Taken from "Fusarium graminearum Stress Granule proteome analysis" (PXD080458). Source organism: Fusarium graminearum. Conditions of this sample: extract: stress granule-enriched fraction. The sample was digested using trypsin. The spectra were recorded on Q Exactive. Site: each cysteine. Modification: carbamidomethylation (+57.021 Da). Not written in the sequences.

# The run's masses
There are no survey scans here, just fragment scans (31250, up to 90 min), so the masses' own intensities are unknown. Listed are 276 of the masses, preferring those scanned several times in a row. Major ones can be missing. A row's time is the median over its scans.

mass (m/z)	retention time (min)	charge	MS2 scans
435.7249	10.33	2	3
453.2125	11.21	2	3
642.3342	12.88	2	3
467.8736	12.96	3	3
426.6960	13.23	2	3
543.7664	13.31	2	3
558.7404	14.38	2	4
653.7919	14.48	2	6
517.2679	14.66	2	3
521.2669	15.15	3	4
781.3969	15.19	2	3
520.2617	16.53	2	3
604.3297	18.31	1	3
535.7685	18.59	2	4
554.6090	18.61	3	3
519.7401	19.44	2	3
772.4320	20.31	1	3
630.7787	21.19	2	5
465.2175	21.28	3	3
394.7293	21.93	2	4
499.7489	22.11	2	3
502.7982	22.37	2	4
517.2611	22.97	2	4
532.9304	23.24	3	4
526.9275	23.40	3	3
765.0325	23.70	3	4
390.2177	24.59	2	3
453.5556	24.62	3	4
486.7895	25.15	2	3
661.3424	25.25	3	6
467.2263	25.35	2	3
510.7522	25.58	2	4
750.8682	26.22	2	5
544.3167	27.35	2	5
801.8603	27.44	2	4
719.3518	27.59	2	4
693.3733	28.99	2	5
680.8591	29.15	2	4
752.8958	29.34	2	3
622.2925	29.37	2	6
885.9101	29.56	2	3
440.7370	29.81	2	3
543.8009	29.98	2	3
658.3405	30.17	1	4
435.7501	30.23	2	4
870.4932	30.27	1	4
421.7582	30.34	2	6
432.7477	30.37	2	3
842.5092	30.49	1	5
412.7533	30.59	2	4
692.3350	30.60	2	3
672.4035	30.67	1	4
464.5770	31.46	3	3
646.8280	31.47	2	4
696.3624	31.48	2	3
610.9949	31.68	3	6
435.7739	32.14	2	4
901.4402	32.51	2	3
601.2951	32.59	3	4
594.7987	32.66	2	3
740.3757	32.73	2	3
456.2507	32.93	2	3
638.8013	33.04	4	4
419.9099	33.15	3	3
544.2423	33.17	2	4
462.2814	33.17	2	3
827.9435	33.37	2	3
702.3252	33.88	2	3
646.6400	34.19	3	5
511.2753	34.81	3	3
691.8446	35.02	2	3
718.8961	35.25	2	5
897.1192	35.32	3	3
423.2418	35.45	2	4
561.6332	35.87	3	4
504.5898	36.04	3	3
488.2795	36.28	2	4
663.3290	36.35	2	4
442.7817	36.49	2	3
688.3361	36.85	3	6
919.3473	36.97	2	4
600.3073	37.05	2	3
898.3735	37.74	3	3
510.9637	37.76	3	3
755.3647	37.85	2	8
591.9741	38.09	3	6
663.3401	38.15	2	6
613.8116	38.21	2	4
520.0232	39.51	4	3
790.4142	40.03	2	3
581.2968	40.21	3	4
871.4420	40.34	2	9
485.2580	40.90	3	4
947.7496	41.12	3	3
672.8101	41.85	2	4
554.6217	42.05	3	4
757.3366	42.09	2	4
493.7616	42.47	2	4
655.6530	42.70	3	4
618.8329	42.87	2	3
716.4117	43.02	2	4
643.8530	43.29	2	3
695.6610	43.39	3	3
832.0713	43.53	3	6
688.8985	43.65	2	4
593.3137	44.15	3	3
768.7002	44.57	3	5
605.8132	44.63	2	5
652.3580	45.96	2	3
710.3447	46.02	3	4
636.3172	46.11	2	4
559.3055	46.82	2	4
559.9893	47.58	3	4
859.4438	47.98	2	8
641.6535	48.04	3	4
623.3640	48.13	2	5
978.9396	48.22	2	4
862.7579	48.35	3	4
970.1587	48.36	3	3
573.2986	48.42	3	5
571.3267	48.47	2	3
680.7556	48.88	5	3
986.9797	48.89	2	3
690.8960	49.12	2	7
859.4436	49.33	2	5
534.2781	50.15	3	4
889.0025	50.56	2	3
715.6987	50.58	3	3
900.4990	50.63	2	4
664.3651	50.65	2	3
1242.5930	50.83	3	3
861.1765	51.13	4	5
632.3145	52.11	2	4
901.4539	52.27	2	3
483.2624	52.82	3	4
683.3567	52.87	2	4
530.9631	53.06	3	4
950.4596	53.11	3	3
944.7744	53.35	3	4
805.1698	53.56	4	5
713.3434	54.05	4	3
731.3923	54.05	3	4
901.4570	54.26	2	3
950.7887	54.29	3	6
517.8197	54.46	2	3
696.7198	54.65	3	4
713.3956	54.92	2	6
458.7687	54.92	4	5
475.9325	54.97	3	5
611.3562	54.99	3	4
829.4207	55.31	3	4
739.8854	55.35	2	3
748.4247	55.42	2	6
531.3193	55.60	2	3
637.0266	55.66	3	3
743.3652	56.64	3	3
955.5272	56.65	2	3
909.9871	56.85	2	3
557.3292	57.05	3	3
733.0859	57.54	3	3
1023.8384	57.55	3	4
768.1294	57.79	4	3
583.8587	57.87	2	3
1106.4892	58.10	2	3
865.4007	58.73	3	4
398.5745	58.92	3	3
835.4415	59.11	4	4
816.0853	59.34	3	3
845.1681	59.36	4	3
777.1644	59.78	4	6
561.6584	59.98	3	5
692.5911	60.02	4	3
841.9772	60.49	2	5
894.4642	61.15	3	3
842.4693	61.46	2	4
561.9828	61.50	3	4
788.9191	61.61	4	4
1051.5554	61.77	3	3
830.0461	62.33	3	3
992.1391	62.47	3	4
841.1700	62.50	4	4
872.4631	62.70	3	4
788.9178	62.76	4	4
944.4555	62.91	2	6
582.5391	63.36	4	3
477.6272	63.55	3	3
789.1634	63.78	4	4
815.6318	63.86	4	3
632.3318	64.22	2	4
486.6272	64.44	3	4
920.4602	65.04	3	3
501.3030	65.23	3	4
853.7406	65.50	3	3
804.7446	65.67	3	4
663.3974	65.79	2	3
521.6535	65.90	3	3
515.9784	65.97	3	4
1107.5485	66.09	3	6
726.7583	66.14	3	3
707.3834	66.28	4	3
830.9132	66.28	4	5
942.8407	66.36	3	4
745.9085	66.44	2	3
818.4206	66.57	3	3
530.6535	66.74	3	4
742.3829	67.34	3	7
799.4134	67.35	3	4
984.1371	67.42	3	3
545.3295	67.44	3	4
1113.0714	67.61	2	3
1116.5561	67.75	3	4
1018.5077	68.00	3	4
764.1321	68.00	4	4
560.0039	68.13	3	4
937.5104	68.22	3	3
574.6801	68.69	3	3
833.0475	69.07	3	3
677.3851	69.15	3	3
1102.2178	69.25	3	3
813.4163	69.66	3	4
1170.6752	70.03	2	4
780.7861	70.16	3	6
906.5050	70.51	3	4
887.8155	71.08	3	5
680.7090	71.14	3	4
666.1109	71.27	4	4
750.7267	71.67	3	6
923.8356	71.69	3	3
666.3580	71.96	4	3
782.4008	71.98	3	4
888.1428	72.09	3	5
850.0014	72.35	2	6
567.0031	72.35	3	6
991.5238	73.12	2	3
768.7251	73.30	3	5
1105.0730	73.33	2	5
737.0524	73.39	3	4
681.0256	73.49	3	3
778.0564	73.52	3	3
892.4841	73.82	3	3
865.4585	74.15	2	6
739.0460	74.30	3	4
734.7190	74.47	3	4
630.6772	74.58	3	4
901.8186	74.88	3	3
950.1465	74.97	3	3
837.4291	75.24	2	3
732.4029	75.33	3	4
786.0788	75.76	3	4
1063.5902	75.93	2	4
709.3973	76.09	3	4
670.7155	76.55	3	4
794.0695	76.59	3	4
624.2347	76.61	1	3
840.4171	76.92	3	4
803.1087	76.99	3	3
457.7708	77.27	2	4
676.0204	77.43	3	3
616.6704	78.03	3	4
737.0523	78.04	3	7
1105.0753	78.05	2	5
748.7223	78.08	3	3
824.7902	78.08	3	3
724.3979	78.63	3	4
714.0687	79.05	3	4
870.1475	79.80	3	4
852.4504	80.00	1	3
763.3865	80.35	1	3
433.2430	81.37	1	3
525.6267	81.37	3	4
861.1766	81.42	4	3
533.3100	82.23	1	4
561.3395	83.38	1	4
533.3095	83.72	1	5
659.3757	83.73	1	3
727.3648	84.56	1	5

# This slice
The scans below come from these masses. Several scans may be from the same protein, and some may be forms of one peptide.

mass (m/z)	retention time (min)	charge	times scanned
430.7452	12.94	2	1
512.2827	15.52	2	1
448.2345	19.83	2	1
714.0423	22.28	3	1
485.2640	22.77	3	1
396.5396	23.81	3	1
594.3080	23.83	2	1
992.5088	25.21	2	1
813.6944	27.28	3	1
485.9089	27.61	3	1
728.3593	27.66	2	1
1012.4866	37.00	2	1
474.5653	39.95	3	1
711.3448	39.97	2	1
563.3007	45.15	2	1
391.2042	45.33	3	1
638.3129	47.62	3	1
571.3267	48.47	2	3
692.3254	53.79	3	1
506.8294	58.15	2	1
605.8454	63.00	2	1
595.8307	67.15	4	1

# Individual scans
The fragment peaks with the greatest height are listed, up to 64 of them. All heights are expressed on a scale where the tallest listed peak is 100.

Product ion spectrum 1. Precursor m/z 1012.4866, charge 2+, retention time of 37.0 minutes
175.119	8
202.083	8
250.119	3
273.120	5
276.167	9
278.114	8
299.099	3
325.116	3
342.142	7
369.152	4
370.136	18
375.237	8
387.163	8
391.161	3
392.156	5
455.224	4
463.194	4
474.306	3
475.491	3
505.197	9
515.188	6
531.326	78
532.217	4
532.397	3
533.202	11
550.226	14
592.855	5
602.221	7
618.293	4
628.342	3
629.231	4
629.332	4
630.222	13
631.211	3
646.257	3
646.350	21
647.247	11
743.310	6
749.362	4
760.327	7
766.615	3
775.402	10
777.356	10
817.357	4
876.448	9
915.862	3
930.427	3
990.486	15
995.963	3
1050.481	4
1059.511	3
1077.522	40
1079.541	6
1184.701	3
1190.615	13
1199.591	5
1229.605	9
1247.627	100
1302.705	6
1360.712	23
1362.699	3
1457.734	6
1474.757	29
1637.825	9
Possible sequences:
* SGGANYNIGLSNTEN(+0.98)GVVTR: 99%
Fragment matches:
175.119: y(1)
202.083: b(3)
250.119: NY-28 internal
273.120: b(4)
276.167: y(2)
278.114: NY internal
369.152: b(5)-18
370.136: b(5)-17
375.237: y(3)
387.163: b(5)
392.156: NYN internal
463.194: ANYN internal
474.306: y(4)
531.326: y(5)
532.217: b(6)-18
533.202: b(6)-17
550.226: b(6)
628.342: y(6)-18
629.332: y(6)-17
646.257: b(7)-18
646.350: y(6)
647.247: b(7)-17
749.362: a(8)
760.327: b(8)-17
775.402: y(7)
777.356: b(8)
817.357: b(9)-17
876.448: y(8)
930.427: b(10)-17
990.486: y(9)
1059.511: y(10)-18
1077.522: y(10)
1190.615: y(11)
1229.605: y(12)-18
1247.627: y(12)
1360.712: y(13)
1457.734: y(14)-17
1474.757: y(14)
1637.825: y(15)

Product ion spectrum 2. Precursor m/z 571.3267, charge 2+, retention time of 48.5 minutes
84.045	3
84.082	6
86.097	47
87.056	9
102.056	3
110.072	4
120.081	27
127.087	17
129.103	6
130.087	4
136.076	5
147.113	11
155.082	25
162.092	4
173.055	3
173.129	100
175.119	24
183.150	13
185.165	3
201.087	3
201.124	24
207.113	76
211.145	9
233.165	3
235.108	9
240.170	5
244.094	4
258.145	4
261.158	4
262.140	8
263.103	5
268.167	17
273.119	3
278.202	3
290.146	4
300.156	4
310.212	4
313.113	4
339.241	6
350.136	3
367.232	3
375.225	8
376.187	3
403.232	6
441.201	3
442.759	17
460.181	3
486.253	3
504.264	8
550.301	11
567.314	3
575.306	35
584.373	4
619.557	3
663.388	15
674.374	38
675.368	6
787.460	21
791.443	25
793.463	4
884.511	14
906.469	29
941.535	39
Possible sequences:
* SLGPLVAELDK: 99%
Fragment matches:
84.045: immonium E-18
84.082: immonium K-17
86.097: immonium L/I
102.056: immonium E
127.087: GP-28 internal
129.103: y(1)-18
130.087: y(1)-17
147.113: y(1)
155.082: GP internal
173.129: a(2)
183.150: PL-28 internal
201.087: AE internal
201.124: b(2)
211.145: PL internal
258.145: b(3)
262.140: y(2)
268.167: LGP internal
300.156: VAE internal
310.212: PLV internal
367.232: GPLV internal
375.225: y(3)
442.759: y(8)^2
486.253: y(4)-18
504.264: y(4)
575.306: y(5)
674.374: y(6)
787.460: y(7)
884.511: y(8)
941.535: y(9)

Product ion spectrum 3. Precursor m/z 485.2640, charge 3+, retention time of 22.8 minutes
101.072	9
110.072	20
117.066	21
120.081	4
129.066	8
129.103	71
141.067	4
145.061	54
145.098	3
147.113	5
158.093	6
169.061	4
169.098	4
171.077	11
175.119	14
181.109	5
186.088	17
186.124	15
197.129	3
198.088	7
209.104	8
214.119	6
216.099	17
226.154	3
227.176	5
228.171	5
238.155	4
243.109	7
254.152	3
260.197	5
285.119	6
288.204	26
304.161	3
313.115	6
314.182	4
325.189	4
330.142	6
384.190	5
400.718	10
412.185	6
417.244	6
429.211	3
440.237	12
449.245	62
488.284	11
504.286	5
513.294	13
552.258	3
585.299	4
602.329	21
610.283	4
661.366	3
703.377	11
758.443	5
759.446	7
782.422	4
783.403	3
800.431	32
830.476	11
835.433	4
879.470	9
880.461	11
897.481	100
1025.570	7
Possible sequences:
* SGANVKPPTNAEIR: 99%
Fragment matches:
101.072: GA-28 internal
117.066: a(2)
129.066: GA internal
145.061: b(2)
158.093: y(1)-17
175.119: y(1)
186.088: AN internal
186.124: NV-28 internal
198.088: b(3)-18
214.119: NV internal
216.099: b(3)
226.154: KP internal
228.171: VK internal
243.109: GAN internal
288.204: y(2)
313.115: b(4)-17
330.142: b(4)
384.190: PTNA internal
400.718: y(7)^2
412.185: b(5)-17
417.244: y(3)
429.211: b(5)
440.237: y(8)-18^2
449.245: y(8)^2
488.284: y(4)
504.286: y(9)-18^2
513.294: y(9)^2
585.299: y(5)-17
602.329: y(5)
610.283: PPTNAE internal
703.377: y(6)
782.422: y(7)-18
783.403: y(7)-17
800.431: y(7)
835.433: b(9)-17
879.470: y(8)-18
880.461: y(8)-17
897.481: y(8)
1025.570: y(9)

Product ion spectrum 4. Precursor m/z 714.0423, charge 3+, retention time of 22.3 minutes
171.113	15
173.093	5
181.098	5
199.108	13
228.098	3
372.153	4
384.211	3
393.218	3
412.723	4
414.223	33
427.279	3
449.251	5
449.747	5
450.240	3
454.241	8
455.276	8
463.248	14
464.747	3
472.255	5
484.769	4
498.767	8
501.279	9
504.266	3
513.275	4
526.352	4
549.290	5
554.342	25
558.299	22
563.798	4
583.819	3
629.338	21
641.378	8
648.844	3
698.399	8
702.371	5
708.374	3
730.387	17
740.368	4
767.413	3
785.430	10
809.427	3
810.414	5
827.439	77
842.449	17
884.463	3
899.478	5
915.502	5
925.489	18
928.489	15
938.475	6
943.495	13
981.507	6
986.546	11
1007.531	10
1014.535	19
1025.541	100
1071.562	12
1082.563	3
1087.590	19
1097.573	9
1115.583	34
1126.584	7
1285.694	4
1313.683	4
Possible sequences:
* RAQVVSGSGTATPTPTAGPTGAR: 99%
Fragment matches:
171.113: TP-28 internal
173.093: TA internal
181.098: TP-18 internal
199.108: TP internal
384.211: b(8)-18^2
393.218: b(8)^2
412.723: b(9)-18^2
414.223: y(9)^2
427.279: a(4)
455.276: b(4)
463.248: b(10)-18^2
464.747: y(10)^2
472.255: b(10)^2
498.767: b(11)-18^2
501.279: y(5)
504.266: y(11)-18^2
513.275: y(11)^2
549.290: b(12)-18^2
554.342: b(5)
558.299: y(6)
563.798: y(12)^2
629.338: y(7)
641.378: b(6)
698.399: b(7)
708.374: prec-17^3
730.387: y(8)
767.413: b(8)-18
785.430: b(8)
809.427: y(9)-18
810.414: y(9)-17
827.439: y(9)
842.449: b(9)
915.502: a(10)
925.489: b(10)-18
928.489: y(10)
943.495: b(10)
986.546: a(11)
1007.531: y(11)-18
1014.535: b(11)
1025.541: y(11)
1087.590: a(12)
1097.573: b(12)-18
1115.583: b(12)
1126.584: y(12)
1285.694: a(14)
1313.683: b(14)

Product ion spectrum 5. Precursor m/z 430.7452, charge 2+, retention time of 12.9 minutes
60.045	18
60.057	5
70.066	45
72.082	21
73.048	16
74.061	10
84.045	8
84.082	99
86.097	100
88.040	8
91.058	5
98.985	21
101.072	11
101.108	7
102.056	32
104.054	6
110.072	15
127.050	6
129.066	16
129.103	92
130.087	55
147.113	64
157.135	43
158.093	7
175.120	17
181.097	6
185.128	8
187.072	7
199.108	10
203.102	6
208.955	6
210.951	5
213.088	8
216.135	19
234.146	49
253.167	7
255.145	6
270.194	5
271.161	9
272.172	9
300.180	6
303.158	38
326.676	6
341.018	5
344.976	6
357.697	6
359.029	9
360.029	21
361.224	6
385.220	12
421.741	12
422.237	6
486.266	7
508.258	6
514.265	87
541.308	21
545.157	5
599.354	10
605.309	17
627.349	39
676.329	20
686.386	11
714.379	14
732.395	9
Possible sequences:
* IRDEISK: 85%
* IRDELSK: 10%
Fragment matches (top candidate):
60.045: immonium S
84.045: immonium E-18
84.082: immonium K-17
86.097: immonium L/I
88.040: immonium D
101.108: immonium K
102.056: immonium E
129.103: y(1)-18
130.087: y(1)-17
147.113: y(1)
216.135: y(2)-18
234.146: y(2)
253.167: b(2)-17
270.194: b(2)
357.697: b(6)^2
385.220: b(3)
421.741: prec-18^2
422.237: prec-17^2
486.266: a(4)
514.265: b(4)
599.354: a(5)
627.349: b(5)
686.386: a(6)
714.379: b(6)

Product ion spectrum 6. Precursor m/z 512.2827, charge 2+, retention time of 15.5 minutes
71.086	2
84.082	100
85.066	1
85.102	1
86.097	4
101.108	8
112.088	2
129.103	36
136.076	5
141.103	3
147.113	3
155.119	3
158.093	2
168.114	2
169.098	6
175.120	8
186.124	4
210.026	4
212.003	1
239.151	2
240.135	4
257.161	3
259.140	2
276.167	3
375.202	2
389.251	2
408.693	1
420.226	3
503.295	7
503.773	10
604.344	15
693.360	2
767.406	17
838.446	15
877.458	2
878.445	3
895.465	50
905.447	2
Possible sequences:
* KGAYTNITR: 99%
Fragment matches:
84.082: immonium K-17
86.097: immonium L/I
101.108: a(1)
112.088: immonium R-17
136.076: immonium Y
158.093: y(1)-17
168.114: b(2)-18
169.098: b(2)-17
175.120: y(1)
186.124: b(2)
239.151: b(3)-18
240.135: b(3)-17
257.161: b(3)
259.140: y(2)-17
276.167: y(2)
375.202: y(6)-18^2
389.251: y(3)
420.226: b(4)
503.295: y(4)
503.773: prec-17^2
604.344: y(5)
767.406: y(6)
838.446: y(7)
877.458: y(8)-18
878.445: y(8)-17
895.465: y(8)

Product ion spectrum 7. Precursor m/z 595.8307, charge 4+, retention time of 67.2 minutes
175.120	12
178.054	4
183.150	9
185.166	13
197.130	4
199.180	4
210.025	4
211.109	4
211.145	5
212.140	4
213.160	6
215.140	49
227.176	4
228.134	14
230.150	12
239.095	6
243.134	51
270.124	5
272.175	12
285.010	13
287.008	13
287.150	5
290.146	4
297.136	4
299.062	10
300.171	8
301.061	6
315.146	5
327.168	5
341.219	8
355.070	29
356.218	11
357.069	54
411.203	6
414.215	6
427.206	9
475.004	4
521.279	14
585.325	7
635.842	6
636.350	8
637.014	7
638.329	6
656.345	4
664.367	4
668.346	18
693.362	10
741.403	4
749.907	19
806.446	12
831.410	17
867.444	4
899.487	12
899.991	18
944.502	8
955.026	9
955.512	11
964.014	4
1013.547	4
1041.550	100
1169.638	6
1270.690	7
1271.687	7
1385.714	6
Possible sequences:
* IEIVQWLLDTKPLYAGIHDR: 99%
Fragment matches:
175.120: y(1)
183.150: PL-28 internal
185.166: IV-28 internal
199.180: LL-28 internal
211.145: PL internal
212.140: TK-18 internal
213.160: IV internal
215.140: a(2)
227.176: LL internal
228.134: VQ internal
230.150: TK internal
243.134: b(2)
272.175: WL-28 internal
287.150: QW-28 internal
290.146: y(2)
300.171: WL internal
315.146: QW internal
341.219: IVQ internal
356.218: b(3)
414.215: VQW internal
427.206: y(3)
521.279: y(9)^2
585.325: y(10)^2
635.842: y(11)^2
668.346: y(6)
693.362: y(12)^2
749.907: y(13)^2
806.446: y(14)^2
831.410: y(7)
899.487: y(15)^2
899.991: y(15)^2 M+1
944.502: y(8)
1041.550: y(9)
1169.638: y(10)
1270.690: y(11)
1271.687: y(11) M+1
1385.714: y(12)

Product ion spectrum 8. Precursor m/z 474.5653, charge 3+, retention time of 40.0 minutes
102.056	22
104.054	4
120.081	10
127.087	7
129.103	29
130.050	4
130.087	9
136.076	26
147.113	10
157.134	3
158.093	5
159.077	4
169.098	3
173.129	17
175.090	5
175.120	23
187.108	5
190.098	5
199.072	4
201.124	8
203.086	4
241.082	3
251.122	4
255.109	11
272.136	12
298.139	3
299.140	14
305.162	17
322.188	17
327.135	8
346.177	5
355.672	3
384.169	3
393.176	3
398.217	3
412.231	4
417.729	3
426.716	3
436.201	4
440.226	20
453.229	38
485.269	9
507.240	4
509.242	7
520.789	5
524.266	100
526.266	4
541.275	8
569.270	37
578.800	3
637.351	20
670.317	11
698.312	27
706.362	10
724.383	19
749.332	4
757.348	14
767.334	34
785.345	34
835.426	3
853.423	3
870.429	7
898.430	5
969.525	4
Possible sequences:
* DRPAEESLAMFR: 99%
Fragment matches:
102.056: immonium E
104.054: immonium M
120.081: immonium F
158.093: y(1)-17
169.098: PA internal
173.129: SL-28 internal
175.090: AM-28 internal
175.120: y(1)
201.124: SL internal
203.086: AM internal
255.109: b(2)-17
272.136: b(2)
298.139: PAE internal
305.162: y(2)-17
322.188: y(2)
384.169: b(7)-18^2
393.176: b(7)^2
412.231: a(4)
436.201: y(3)-17
440.226: b(4)
453.229: y(3)
507.240: y(4)-17
524.266: y(4)
541.275: a(5)
569.270: b(5)
637.351: y(5)
670.317: a(6)
698.312: b(6)
724.383: y(6)
757.348: a(7)
767.334: b(7)-18
785.345: b(7)
853.423: y(7)
870.429: a(8)
898.430: b(8)

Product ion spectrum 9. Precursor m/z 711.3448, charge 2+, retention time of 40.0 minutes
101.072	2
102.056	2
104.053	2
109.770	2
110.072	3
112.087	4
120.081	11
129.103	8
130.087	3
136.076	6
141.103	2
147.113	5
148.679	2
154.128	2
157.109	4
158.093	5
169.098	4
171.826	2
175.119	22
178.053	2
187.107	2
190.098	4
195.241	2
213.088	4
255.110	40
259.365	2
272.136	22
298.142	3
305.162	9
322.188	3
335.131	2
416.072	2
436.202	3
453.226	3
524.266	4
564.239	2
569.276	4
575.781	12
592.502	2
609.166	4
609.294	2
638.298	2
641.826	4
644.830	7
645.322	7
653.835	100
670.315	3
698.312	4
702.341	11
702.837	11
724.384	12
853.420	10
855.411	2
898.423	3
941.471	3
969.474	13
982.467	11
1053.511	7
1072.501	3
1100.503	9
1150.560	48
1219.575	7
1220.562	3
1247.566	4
Same neutral mass as scan 8, in a different charge state and at about the same time. The peaks in common include scan 8's b(6), b(8), y(1), y(2), y(3), y(4), y(6) and y(7).
Possible sequences:
* DRPAEESLAMFR: 99%
Fragment matches:
102.056: immonium E
104.053: immonium M
112.087: immonium R-17
120.081: immonium F
141.103: PA-28 internal
157.109: y(1)-18
158.093: y(1)-17
169.098: PA internal
175.119: y(1)
255.110: b(2)-17
272.136: b(2)
298.142: PAE internal
305.162: y(2)-17
322.188: y(2)
436.202: y(3)-17
453.226: y(3)
524.266: y(4)
569.276: b(5)
575.781: y(10)^2
644.830: y(11)-18^2
645.322: y(11)-17^2
653.835: y(11)^2
670.315: a(6)
698.312: b(6)
702.341: prec-18^2
702.837: prec-17^2
724.384: y(6)
853.420: y(7)
898.423: b(8)
941.471: a(9)
969.474: b(9)
982.467: y(8)
1053.511: y(9)
1100.503: b(10)
1150.560: y(10)
1219.575: a(11)
1247.566: b(11)

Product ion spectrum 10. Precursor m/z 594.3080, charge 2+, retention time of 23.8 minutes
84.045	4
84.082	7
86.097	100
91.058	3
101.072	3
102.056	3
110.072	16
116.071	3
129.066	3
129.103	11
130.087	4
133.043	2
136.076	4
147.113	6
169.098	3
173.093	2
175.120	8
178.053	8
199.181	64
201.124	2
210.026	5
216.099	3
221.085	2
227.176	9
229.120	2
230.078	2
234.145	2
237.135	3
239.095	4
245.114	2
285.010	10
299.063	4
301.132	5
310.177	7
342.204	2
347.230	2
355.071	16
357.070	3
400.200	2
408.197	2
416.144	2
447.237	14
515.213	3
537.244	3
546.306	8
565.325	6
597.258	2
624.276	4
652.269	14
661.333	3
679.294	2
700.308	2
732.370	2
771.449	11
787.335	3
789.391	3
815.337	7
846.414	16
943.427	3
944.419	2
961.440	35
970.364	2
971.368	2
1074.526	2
Possible sequences:
* LIDGGADVHYK: 99%
Fragment matches:
84.082: immonium K-17
86.097: immonium L/I
101.072: GA-28 internal
110.072: immonium H
129.066: GA internal
129.103: y(1)-18
130.087: y(1)-17
136.076: immonium Y
147.113: y(1)
199.181: a(2)
201.124: ID-28 internal
227.176: b(2)
229.120: ID internal
230.078: DGG internal
237.135: VH internal
301.132: HY internal
310.177: y(2)
342.204: b(3)
400.200: VHY internal
447.237: y(3)
546.306: y(4)
661.333: y(5)
732.370: y(6)
789.391: y(7)
846.414: y(8)
943.427: y(9)-18
944.419: y(9)-17
961.440: y(9)
1074.526: y(10)

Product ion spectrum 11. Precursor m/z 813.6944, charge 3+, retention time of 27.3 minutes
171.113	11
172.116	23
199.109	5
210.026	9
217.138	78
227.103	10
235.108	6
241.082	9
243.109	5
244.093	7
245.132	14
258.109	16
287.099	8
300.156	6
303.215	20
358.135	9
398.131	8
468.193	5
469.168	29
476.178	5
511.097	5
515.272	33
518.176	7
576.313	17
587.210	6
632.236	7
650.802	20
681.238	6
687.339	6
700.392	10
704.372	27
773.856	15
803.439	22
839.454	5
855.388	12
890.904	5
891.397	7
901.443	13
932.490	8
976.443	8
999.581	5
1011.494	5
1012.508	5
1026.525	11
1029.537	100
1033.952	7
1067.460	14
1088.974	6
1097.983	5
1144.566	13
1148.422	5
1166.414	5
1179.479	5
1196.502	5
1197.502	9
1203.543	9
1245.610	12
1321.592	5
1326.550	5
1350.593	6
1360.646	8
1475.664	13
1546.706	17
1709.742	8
Possible sequences:
* MIQDGNAYADDTDPEVQSADRK: 99%
Fragment matches:
199.109: PE-28 internal
217.138: a(2)
227.103: PE internal
235.108: AY internal
243.109: GNA internal
244.093: QD internal
245.132: b(2)
287.099: DGN internal
303.215: y(2)
358.135: DGNA internal
515.272: y(9)^2
576.313: y(5)
687.339: y(6)-17
704.372: y(6)
773.856: y(14)^2
803.439: y(7)
855.388: y(15)^2
890.904: y(16)^2
932.490: y(8)
976.443: y(18)^2
1012.508: y(9)-17
1029.537: y(9)
1033.952: y(19)^2
1088.974: y(20)-18^2
1097.983: y(20)^2
1144.566: y(10)
1245.610: y(11)
1360.646: y(12)
1475.664: y(13)
1546.706: y(14)

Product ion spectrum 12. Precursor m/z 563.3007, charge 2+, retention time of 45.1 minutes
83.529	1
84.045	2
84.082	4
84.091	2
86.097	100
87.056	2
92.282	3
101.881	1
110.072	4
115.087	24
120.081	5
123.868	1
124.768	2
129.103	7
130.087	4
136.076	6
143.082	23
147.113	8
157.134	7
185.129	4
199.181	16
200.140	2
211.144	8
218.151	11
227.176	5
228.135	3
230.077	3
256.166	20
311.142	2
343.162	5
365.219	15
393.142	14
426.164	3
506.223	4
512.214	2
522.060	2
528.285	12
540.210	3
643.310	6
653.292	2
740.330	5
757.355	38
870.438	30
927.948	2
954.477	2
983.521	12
Possible sequences:
* AALLNDYFAK: 99%
Fragment matches:
84.082: immonium K-17
86.097: immonium L/I
87.056: immonium N
115.087: a(2)
120.081: immonium F
129.103: y(1)-18
130.087: y(1)-17
136.076: immonium Y
143.082: b(2)
147.113: y(1)
157.134: AL-28 internal
185.129: AL internal
199.181: LL-28 internal
200.140: y(2)-18
218.151: y(2)
227.176: LL internal
228.135: LN internal
230.077: ND internal
256.166: b(3)
311.142: YF internal
343.162: LND internal
365.219: y(3)
393.142: NDY internal
506.223: LNDY internal
528.285: y(4)
540.210: NDYF internal
643.310: y(5)
740.330: y(6)-17
757.355: y(6)
870.438: y(7)
983.521: y(8)

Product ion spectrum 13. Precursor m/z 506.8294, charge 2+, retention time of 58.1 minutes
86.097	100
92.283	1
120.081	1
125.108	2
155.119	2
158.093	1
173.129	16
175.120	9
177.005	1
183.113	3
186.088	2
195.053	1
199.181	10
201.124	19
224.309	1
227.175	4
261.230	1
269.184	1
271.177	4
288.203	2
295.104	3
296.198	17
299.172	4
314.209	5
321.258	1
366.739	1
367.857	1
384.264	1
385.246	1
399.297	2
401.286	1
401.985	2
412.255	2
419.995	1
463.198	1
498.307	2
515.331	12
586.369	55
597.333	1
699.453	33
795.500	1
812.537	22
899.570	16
Possible sequences:
* LSLIANILR: 99%
Fragment matches:
86.097: immonium L/I
158.093: y(1)-17
173.129: a(2)
175.120: y(1)
183.113: b(2)-18
186.088: AN internal
199.181: LI-28 internal
201.124: b(2)
227.175: LI internal
271.177: y(2)-17
288.203: y(2)
296.198: b(3)-18
299.172: IAN internal
314.209: b(3)
384.264: y(3)-17
385.246: SLIA internal
401.286: y(3)
412.255: LIAN internal
515.331: y(4)
586.369: y(5)
699.453: y(6)
812.537: y(7)
899.570: y(8)

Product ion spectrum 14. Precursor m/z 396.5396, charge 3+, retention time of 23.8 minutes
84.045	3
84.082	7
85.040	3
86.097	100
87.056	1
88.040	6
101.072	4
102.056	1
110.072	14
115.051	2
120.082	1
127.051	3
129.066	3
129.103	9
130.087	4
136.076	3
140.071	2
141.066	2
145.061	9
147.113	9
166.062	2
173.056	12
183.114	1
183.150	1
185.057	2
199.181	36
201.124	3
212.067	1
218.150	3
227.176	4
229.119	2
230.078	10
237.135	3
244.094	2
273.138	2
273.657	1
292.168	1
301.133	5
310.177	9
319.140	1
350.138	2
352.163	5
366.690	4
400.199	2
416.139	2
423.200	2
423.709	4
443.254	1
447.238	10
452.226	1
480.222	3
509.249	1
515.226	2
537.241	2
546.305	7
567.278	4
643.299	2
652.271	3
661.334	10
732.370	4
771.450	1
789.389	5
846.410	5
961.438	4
Same neutral mass as scan 10, at another charge and at about the same time. Recurring here: that scan's y(2), y(3), y(4), y(5), y(6), y(7), y(8) and y(9).
Possible sequences:
* LIDGGADVHYK: 99%
Fragment matches:
84.082: immonium K-17
86.097: immonium L/I
87.056: GG-28 internal
88.040: immonium D
101.072: GA-28 internal
110.072: immonium H
115.051: GG internal
129.066: GA internal
129.103: y(1)-18
130.087: y(1)-17
136.076: immonium Y
145.061: DG-28 internal
147.113: y(1)
173.056: DG internal
199.181: a(2)
201.124: ID-28 internal
227.176: b(2)
229.119: ID internal
230.078: DGG internal
237.135: VH internal
244.094: GAD internal
273.138: HY-28 internal
273.657: y(4)^2
292.168: y(2)-18
301.133: HY internal
310.177: y(2)
352.163: DVH internal
366.690: y(6)^2
400.199: VHY internal
423.200: ADVH internal
423.709: y(8)^2
447.238: y(3)
515.226: DVHY internal
546.305: y(4)
661.334: y(5)
732.370: y(6)
789.389: y(7)
846.410: y(8)
961.438: y(9)

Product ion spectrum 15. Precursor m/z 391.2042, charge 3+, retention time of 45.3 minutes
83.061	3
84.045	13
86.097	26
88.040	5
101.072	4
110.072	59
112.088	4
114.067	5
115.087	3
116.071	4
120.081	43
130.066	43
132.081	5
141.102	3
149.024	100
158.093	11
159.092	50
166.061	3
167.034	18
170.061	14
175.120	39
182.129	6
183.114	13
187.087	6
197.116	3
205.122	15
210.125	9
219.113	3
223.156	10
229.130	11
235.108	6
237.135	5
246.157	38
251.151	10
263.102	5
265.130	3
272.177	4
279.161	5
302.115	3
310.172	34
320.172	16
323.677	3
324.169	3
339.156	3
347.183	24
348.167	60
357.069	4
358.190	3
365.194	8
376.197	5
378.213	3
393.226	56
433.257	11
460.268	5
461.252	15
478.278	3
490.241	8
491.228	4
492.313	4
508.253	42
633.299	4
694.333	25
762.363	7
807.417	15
Possible sequences:
* QVHLWDFAR: 99%
Fragment matches:
84.045: immonium Q-17
86.097: immonium L/I
88.040: immonium D
101.072: a(1)
110.072: immonium H
112.088: immonium R-17
120.081: immonium F
158.093: y(1)-17
159.092: immonium W
175.120: y(1)
197.116: y(3)^2
210.125: b(2)-18
219.113: FA internal
223.156: HL-28 internal
229.130: y(2)-17
235.108: DF-28 internal
237.135: VH internal
246.157: y(2)
251.151: HL internal
263.102: DF internal
302.115: WD internal
323.677: b(5)-18^2
324.169: b(5)-17^2
339.156: y(5)-17^2
347.183: b(3)-18
348.167: b(3)-17
365.194: b(3)
376.197: y(3)-17
393.226: y(3)
460.268: b(4)-18
461.252: b(4)-17
478.278: b(4)
490.241: y(4)-18
491.228: y(4)-17
508.253: y(4)
694.333: y(5)
762.363: b(6)-17
807.417: y(6)

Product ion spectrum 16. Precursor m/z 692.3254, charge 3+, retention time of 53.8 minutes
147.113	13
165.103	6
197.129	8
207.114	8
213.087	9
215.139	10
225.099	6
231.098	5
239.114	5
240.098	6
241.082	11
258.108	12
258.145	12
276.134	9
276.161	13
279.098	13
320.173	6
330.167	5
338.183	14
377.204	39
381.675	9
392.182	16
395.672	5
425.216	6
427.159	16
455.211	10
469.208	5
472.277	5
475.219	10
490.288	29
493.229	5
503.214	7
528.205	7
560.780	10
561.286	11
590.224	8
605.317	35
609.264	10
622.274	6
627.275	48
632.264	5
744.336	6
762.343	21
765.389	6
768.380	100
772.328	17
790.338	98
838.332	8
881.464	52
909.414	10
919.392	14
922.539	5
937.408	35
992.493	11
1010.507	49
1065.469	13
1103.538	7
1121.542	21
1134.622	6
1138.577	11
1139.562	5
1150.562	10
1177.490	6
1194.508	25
Possible sequences:
* VTHSSDYFQEIYDLTEK: 99%
Fragment matches:
147.113: y(1)
197.129: LT-18 internal
213.087: TE-18 internal
215.139: LT internal
225.099: HS internal
231.098: TE internal
239.114: TH internal
240.098: QE-18 internal
258.108: QE internal
258.145: y(2)-18
276.134: FQ internal
279.098: DY internal
320.173: b(3)-18
330.167: DLT internal
338.183: b(3)
377.204: y(3)
392.182: IYD internal
395.672: b(7)^2
425.216: b(4)
427.159: HSSD internal
469.208: b(8)^2
472.277: y(4)-18
490.288: y(4)
493.229: YDLT internal
560.780: y(9)-18^2
561.286: y(9)-18^2 M+1
605.317: y(5)
609.264: b(6)-18
627.275: b(6)
762.343: a(7)
768.380: y(6)
772.328: b(7)-18
790.338: b(7)
881.464: y(7)
909.414: a(8)
919.392: b(8)-18
937.408: b(8)
992.493: y(8)-18
1010.507: y(8)
1065.469: b(9)
1121.542: y(9)-17
1138.577: y(9)
1177.490: b(10)-17
1194.508: b(10)

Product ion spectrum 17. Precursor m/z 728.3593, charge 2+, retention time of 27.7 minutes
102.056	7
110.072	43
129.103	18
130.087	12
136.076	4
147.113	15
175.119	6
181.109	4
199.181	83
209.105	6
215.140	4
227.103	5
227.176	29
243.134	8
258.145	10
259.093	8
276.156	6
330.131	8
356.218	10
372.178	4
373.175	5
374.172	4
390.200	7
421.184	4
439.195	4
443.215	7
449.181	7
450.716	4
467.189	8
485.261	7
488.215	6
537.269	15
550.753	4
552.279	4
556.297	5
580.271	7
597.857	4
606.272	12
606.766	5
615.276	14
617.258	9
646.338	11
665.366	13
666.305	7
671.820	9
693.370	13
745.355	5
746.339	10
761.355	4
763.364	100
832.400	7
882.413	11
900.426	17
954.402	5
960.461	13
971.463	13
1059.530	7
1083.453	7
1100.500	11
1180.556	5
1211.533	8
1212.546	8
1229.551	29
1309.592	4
Possible sequences:
* LIEEAHPEFNEK: 99%
Fragment matches:
102.056: immonium E
110.072: immonium H
129.103: y(1)-18
130.087: y(1)-17
147.113: y(1)
181.109: AH-28 internal
199.181: a(2)
209.105: AH internal
215.140: IE-28 internal
227.103: PE internal
227.176: b(2)
243.134: IE internal
258.145: y(2)-18
259.093: EE internal
276.156: y(2)
330.131: EEA internal
356.218: b(3)
372.178: IEE internal
373.175: y(3)-17
374.172: PEF internal
390.200: y(3)
443.215: IEEA internal
450.716: y(7)^2
467.189: EEAH internal
485.261: b(4)
488.215: PEFN internal
537.269: y(4)
550.753: y(9)^2
556.297: b(5)
606.272: y(10)-18^2
606.766: y(10)-17^2
615.276: y(10)^2
617.258: PEFNE internal
665.366: a(6)
666.305: y(5)
671.820: y(11)^2
693.370: b(6)
745.355: y(6)-18
746.339: y(6)-17
763.364: y(6)
882.413: y(7)-18
900.426: y(7)
971.463: y(8)
1100.500: y(9)
1180.556: b(10)
1211.533: y(10)-18
1212.546: y(10)-18 M+1
1229.551: y(10)
1309.592: b(11)

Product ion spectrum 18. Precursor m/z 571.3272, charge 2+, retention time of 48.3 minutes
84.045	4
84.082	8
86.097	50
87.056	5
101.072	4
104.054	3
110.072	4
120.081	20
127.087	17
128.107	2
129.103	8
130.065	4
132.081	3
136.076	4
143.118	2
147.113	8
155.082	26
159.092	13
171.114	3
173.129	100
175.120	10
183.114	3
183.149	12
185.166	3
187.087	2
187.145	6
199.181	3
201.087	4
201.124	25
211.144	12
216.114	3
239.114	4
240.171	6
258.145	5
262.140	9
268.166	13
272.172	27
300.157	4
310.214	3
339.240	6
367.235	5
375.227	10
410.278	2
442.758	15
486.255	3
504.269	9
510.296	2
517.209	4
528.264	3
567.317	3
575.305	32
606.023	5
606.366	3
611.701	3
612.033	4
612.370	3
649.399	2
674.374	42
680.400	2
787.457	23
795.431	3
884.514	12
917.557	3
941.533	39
The same precursor as scan 2 and at about the same time. Shared peaks include that scan's y(3), y(4), y(5), y(6), y(7), y(8), y(8)^2 and y(9).
Possible sequences:
* SLGPLVAELDK: 99%
Fragment matches:
84.045: immonium E-18
84.082: immonium K-17
86.097: immonium L/I
127.087: GP-28 internal
129.103: y(1)-18
143.118: LG-28 internal
147.113: y(1)
155.082: GP internal
171.114: LG internal
173.129: a(2)
183.114: b(2)-18
183.149: PL-28 internal
201.087: AE internal
201.124: b(2)
211.144: PL internal
258.145: b(3)
262.140: y(2)
268.166: LGP internal
300.157: VAE internal
310.214: PLV internal
367.235: GPLV internal
375.227: y(3)
442.758: y(8)^2
486.255: y(4)-18
504.269: y(4)
510.296: PLVAE internal
575.305: y(5)
674.374: y(6)
787.457: y(7)
884.514: y(8)
941.533: y(9)

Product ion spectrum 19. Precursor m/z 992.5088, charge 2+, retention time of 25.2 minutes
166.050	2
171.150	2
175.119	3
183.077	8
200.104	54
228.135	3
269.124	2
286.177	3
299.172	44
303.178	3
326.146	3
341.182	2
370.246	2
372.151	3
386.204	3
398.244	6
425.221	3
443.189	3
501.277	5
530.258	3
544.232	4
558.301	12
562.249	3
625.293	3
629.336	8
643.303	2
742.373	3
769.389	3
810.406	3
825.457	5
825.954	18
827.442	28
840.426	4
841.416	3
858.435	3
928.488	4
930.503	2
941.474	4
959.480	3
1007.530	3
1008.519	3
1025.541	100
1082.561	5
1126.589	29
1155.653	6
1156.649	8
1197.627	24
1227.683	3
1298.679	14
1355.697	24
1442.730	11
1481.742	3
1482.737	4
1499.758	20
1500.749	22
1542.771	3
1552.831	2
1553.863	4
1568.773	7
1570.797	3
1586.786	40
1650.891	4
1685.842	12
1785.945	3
Compared with scan 4, the neutral mass is about 156.10 Da lighter. Recurring here: scan 4's y(5), y(6), y(9), y(10), y(11) and y(12). Moved by the same mass: that scan's b(4) to 299.172 (b(3) here), b(5) to 398.244 (b(4) here), b(8) to 629.336 (b(7) here), b(11) to 858.435 (b(10) here), b(12) to 959.480 (b(11) here).
Possible sequences:
* AQVVSGSGTATPTPTAGPTGAR: 99%
Fragment matches:
175.119: y(1)
183.077: b(2)-17
200.104: b(2)
228.135: QV internal
286.177: VVS internal
299.172: b(3)
303.178: y(3)
370.246: a(4)
398.244: b(4)
501.277: y(5)
558.301: y(6)
629.336: b(7)
769.389: b(9)-18
810.406: y(9)-17
827.442: y(9)
840.426: b(10)-18
841.416: b(10)-17
858.435: b(10)
928.488: y(10)
941.474: b(11)-18
959.480: b(11)
1007.530: y(11)-18
1008.519: y(11)-17
1025.541: y(11)
1126.589: y(12)
1197.627: y(13)
1298.679: y(14)
1355.697: b(15)
1442.730: y(16)
1481.742: y(17)-18
1482.737: y(17)-17
1499.758: y(17)
1500.749: y(17) M+1
1568.773: y(18)-18
1586.786: y(18)
1685.842: y(19)

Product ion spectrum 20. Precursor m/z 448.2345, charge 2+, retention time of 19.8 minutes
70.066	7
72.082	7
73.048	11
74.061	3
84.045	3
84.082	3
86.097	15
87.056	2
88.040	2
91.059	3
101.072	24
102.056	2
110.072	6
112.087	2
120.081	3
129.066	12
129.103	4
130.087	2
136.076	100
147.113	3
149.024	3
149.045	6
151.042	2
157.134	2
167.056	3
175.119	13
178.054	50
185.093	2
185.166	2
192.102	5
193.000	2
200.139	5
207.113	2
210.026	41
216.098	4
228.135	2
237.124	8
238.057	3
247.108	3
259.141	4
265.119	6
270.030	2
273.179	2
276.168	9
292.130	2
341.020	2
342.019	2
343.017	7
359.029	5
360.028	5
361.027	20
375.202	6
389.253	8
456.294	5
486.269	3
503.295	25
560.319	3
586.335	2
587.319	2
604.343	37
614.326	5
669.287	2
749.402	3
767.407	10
Compared with scan 6, the neutral mass is about 128.10 Da lighter. Shared peaks include that scan's y(1), y(2), y(3), y(4), y(5) and y(6). Shifted by that mass: scan 6's b(3) to 129.066 (b(2) here), b(4) to 292.130 (b(3) here).
Possible sequences:
* GAYTNITR: 99%
Fragment matches:
74.061: immonium T
86.097: immonium L/I
87.056: immonium N
101.072: a(2)
112.087: immonium R-17
129.066: b(2)
136.076: immonium Y
175.119: y(1)
200.139: NI-28 internal
216.098: TN internal
228.135: NI internal
237.124: YT-28 internal
247.108: YT-18 internal
259.141: y(2)-17
265.119: YT internal
276.168: y(2)
292.130: b(3)
375.202: y(6)-18^2
389.253: y(3)
486.269: y(4)-17
503.295: y(4)
586.335: y(5)-18
587.319: y(5)-17
604.343: y(5)
749.402: y(6)-18
767.407: y(6)

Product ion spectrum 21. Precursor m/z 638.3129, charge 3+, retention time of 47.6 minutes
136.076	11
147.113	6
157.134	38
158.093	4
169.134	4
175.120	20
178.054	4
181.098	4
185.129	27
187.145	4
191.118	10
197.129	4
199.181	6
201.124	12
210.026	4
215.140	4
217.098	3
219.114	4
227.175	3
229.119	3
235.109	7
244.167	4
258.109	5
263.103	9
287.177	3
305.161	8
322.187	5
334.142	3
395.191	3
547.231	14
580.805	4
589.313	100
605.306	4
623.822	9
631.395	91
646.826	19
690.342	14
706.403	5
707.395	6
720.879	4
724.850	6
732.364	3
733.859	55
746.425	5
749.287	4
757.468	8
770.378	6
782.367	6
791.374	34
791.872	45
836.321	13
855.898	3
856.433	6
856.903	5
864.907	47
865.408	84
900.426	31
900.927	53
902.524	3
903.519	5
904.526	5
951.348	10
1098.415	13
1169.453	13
Possible sequences:
* IAFDSSN(+0.98)GSMRDPVIFR: 99%
Fragment matches:
157.134: a(2)
158.093: y(1)-17
169.134: PV-28 internal
175.120: y(1)
185.129: b(2)
191.118: AF-28 internal
197.129: PV internal
219.114: AF internal
235.109: FD-28 internal
263.103: FD internal
305.161: y(2)-17
322.187: y(2)
334.142: AFD internal
580.805: y(10)-17^2
589.313: y(10)^2
631.395: y(5)
646.826: y(11)^2
690.342: y(12)^2
724.850: y(13)-18^2
733.859: y(13)^2
746.425: y(6)
782.367: y(14)-18^2
791.374: y(14)^2
791.872: y(14)^2 M+1
855.898: y(15)-18^2
864.907: y(15)^2
865.408: y(15)^2 M+1
900.426: y(16)^2
900.927: y(16)^2 M+1
902.524: y(7)

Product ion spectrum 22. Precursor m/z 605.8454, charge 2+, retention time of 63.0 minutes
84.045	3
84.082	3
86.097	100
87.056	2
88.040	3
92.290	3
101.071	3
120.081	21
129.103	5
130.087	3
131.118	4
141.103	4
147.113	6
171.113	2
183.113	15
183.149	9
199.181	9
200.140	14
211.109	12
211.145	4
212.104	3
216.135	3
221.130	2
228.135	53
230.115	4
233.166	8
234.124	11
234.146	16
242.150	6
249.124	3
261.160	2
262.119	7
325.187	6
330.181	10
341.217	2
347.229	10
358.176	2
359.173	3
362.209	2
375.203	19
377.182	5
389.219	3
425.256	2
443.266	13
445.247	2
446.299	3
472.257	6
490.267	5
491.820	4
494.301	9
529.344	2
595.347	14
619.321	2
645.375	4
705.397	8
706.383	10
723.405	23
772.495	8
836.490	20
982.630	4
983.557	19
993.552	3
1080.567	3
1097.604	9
Possible sequences:
* INFIQTFLSK: 99%
Fragment matches:
84.045: immonium Q-17
84.082: immonium K-17
86.097: immonium L/I
87.056: immonium N
101.071: immonium Q
120.081: immonium F
129.103: y(1)-18
130.087: y(1)-17
147.113: y(1)
200.140: a(2)
211.109: b(2)-17
212.104: QT-18 internal
216.135: y(2)-18
221.130: TF-28 internal
228.135: b(2)
230.115: QT internal
233.166: FI-28 internal
234.124: NF-28 internal
234.146: y(2)
242.150: IQ internal
249.124: TF internal
261.160: FI internal
262.119: NF internal
347.229: y(3)
358.176: b(3)-17
359.173: QTF-18 internal
362.209: y(6)^2
375.203: b(3)
377.182: QTF internal
389.219: FIQ internal
490.267: FIQT internal
494.301: y(4)
595.347: y(5)
705.397: y(6)-18
706.383: y(6)-17
723.405: y(6)
836.490: y(7)
983.557: y(8)
1080.567: y(9)-17
1097.604: y(9)

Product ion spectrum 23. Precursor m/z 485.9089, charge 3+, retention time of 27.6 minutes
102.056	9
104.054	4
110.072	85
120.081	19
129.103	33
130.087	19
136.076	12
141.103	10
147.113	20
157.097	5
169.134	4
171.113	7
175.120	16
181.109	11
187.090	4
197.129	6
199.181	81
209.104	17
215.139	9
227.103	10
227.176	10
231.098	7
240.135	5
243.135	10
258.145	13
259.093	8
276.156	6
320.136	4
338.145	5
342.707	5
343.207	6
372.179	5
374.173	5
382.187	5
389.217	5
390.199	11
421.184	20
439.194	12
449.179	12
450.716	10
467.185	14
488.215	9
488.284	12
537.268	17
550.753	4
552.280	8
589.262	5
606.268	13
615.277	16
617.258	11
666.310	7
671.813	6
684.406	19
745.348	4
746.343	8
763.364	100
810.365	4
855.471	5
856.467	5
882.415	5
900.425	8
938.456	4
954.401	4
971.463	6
Same neutral mass as scan 17, in a different charge state and at about the same time. The peaks in common include scan 17's y(5), y(6), y(7), y(7)^2, y(8), y(9)^2, y(10)^2 and y(11)^2.
Possible sequences:
* LIEEAHPEFNEK: 99%
Fragment matches:
102.056: immonium E
110.072: immonium H
120.081: immonium F
129.103: y(1)-18
130.087: y(1)-17
147.113: y(1)
181.109: AH-28 internal
187.090: y(3)-17^2
199.181: a(2)
209.104: AH internal
215.139: IE-28 internal
227.103: PE internal
227.176: b(2)
231.098: EE-28 internal
243.135: IE internal
258.145: y(2)-18
259.093: EE internal
276.156: y(2)
320.136: EAH-18 internal
338.145: EAH internal
372.179: IEE internal
374.173: PEF internal
382.187: y(6)^2
390.199: y(3)
450.716: y(7)^2
488.215: PEFN internal
537.268: y(4)
550.753: y(9)^2
606.268: y(10)-18^2
615.277: y(10)^2
617.258: PEFNE internal
666.310: y(5)
671.813: y(11)^2
745.348: y(6)-18
746.343: y(6)-17
763.364: y(6)
882.415: y(7)-18
900.425: y(7)
971.463: y(8)

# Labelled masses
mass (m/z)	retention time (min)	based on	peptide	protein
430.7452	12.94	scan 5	IRDEISK	Uncharacterized protein (A0A4U9FBK5)
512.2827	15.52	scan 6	KGAYTNITR	glutamate--tRNA ligase (A0A4U9F0U5)
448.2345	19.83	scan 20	GAYTNITR	glutamate--tRNA ligase (A0A4U9F0U5)
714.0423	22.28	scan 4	RAQVVSGSGTATPTPTAGPTGAR	Uncharacterized protein (A0A4U9FBK5)
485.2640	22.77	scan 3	SGANVKPPTNAEIR	Uncharacterized protein (A0A4U9FBK5)
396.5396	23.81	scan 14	LIDGGADVHYK	Uncharacterized protein (A0A4U9EQA4)
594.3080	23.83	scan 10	LIDGGADVHYK	Uncharacterized protein (A0A4U9EQA4)
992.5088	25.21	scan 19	AQVVSGSGTATPTPTAGPTGAR	Uncharacterized protein (A0A4U9FBK5)
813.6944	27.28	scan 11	MIQDGNAYADDTDPEVQSADRK	glutamate--tRNA ligase (A0A4U9F0U5)
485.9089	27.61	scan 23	LIEEAHPEFNEK	glutamate--tRNA ligase (A0A4U9F0U5)
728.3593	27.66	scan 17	LIEEAHPEFNEK	glutamate--tRNA ligase (A0A4U9F0U5)
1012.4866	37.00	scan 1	SGGANYNIGLSNTEN(+0.98)GVVTR	glutamate--tRNA ligase (A0A4U9F0U5)
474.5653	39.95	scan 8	DRPAEESLAMFR	glutamate--tRNA ligase (A0A4U9F0U5)
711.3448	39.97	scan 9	DRPAEESLAMFR	glutamate--tRNA ligase (A0A4U9F0U5)
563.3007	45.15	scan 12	AALLNDYFAK	glutamate--tRNA ligase (A0A4U9F0U5)
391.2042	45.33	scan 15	QVHLWDFAR	glutamate--tRNA ligase (A0A4U9F0U5)
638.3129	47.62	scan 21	IAFDSSN(+0.98)GSMRDPVIFR	glutamate--tRNA ligase (A0A4U9F0U5)
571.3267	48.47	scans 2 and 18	SLGPLVAELDK	glutamate--tRNA ligase (A0A4U9F0U5)
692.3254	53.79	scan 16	VTHSSDYFQEIYDLTEK	glutamate--tRNA ligase (A0A4U9F0U5)
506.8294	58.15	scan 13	LSLIANILR	Uncharacterized protein (A0A4U9FBK5)
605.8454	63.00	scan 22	INFIQTFLSK	glutamate--tRNA ligase (A0A4U9F0U5)
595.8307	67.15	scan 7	IEIVQWLLDTKPLYAGIHDR	Uncharacterized protein (A0A4U9EQA4)

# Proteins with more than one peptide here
- Scans 1, 2, 6, 8, 9, 11, 12, 15, 16, 17, 18, 20, 21, 22 and 23: 12 peptides of glutamate--tRNA ligase (FUG_LOCUS542030, A0A4U9F0U5, Gibberella zeae). These scans cover residues 15-25, 61-69, 73-84, 93-112, 128-137, 180-218, 227-238, 256-272 and 337-355 of its 624 residues.
- Scans 3, 4, 5, 13 and 19: 5 peptides of Uncharacterized protein (MDCFG202_LOCUS342199, A0A4U9FBK5, Gibberella zeae). These scans cover residues 31-37, 91-104, 117-125 and 259-281 of its 412 residues.
- Scans 7, 10 and 14: 2 peptides of Uncharacterized protein (MDCFG202_LOCUS97468, A0A4U9EQA4, Gibberella zeae). These scans cover residues 144-163 and 241-251 of its 547 residues.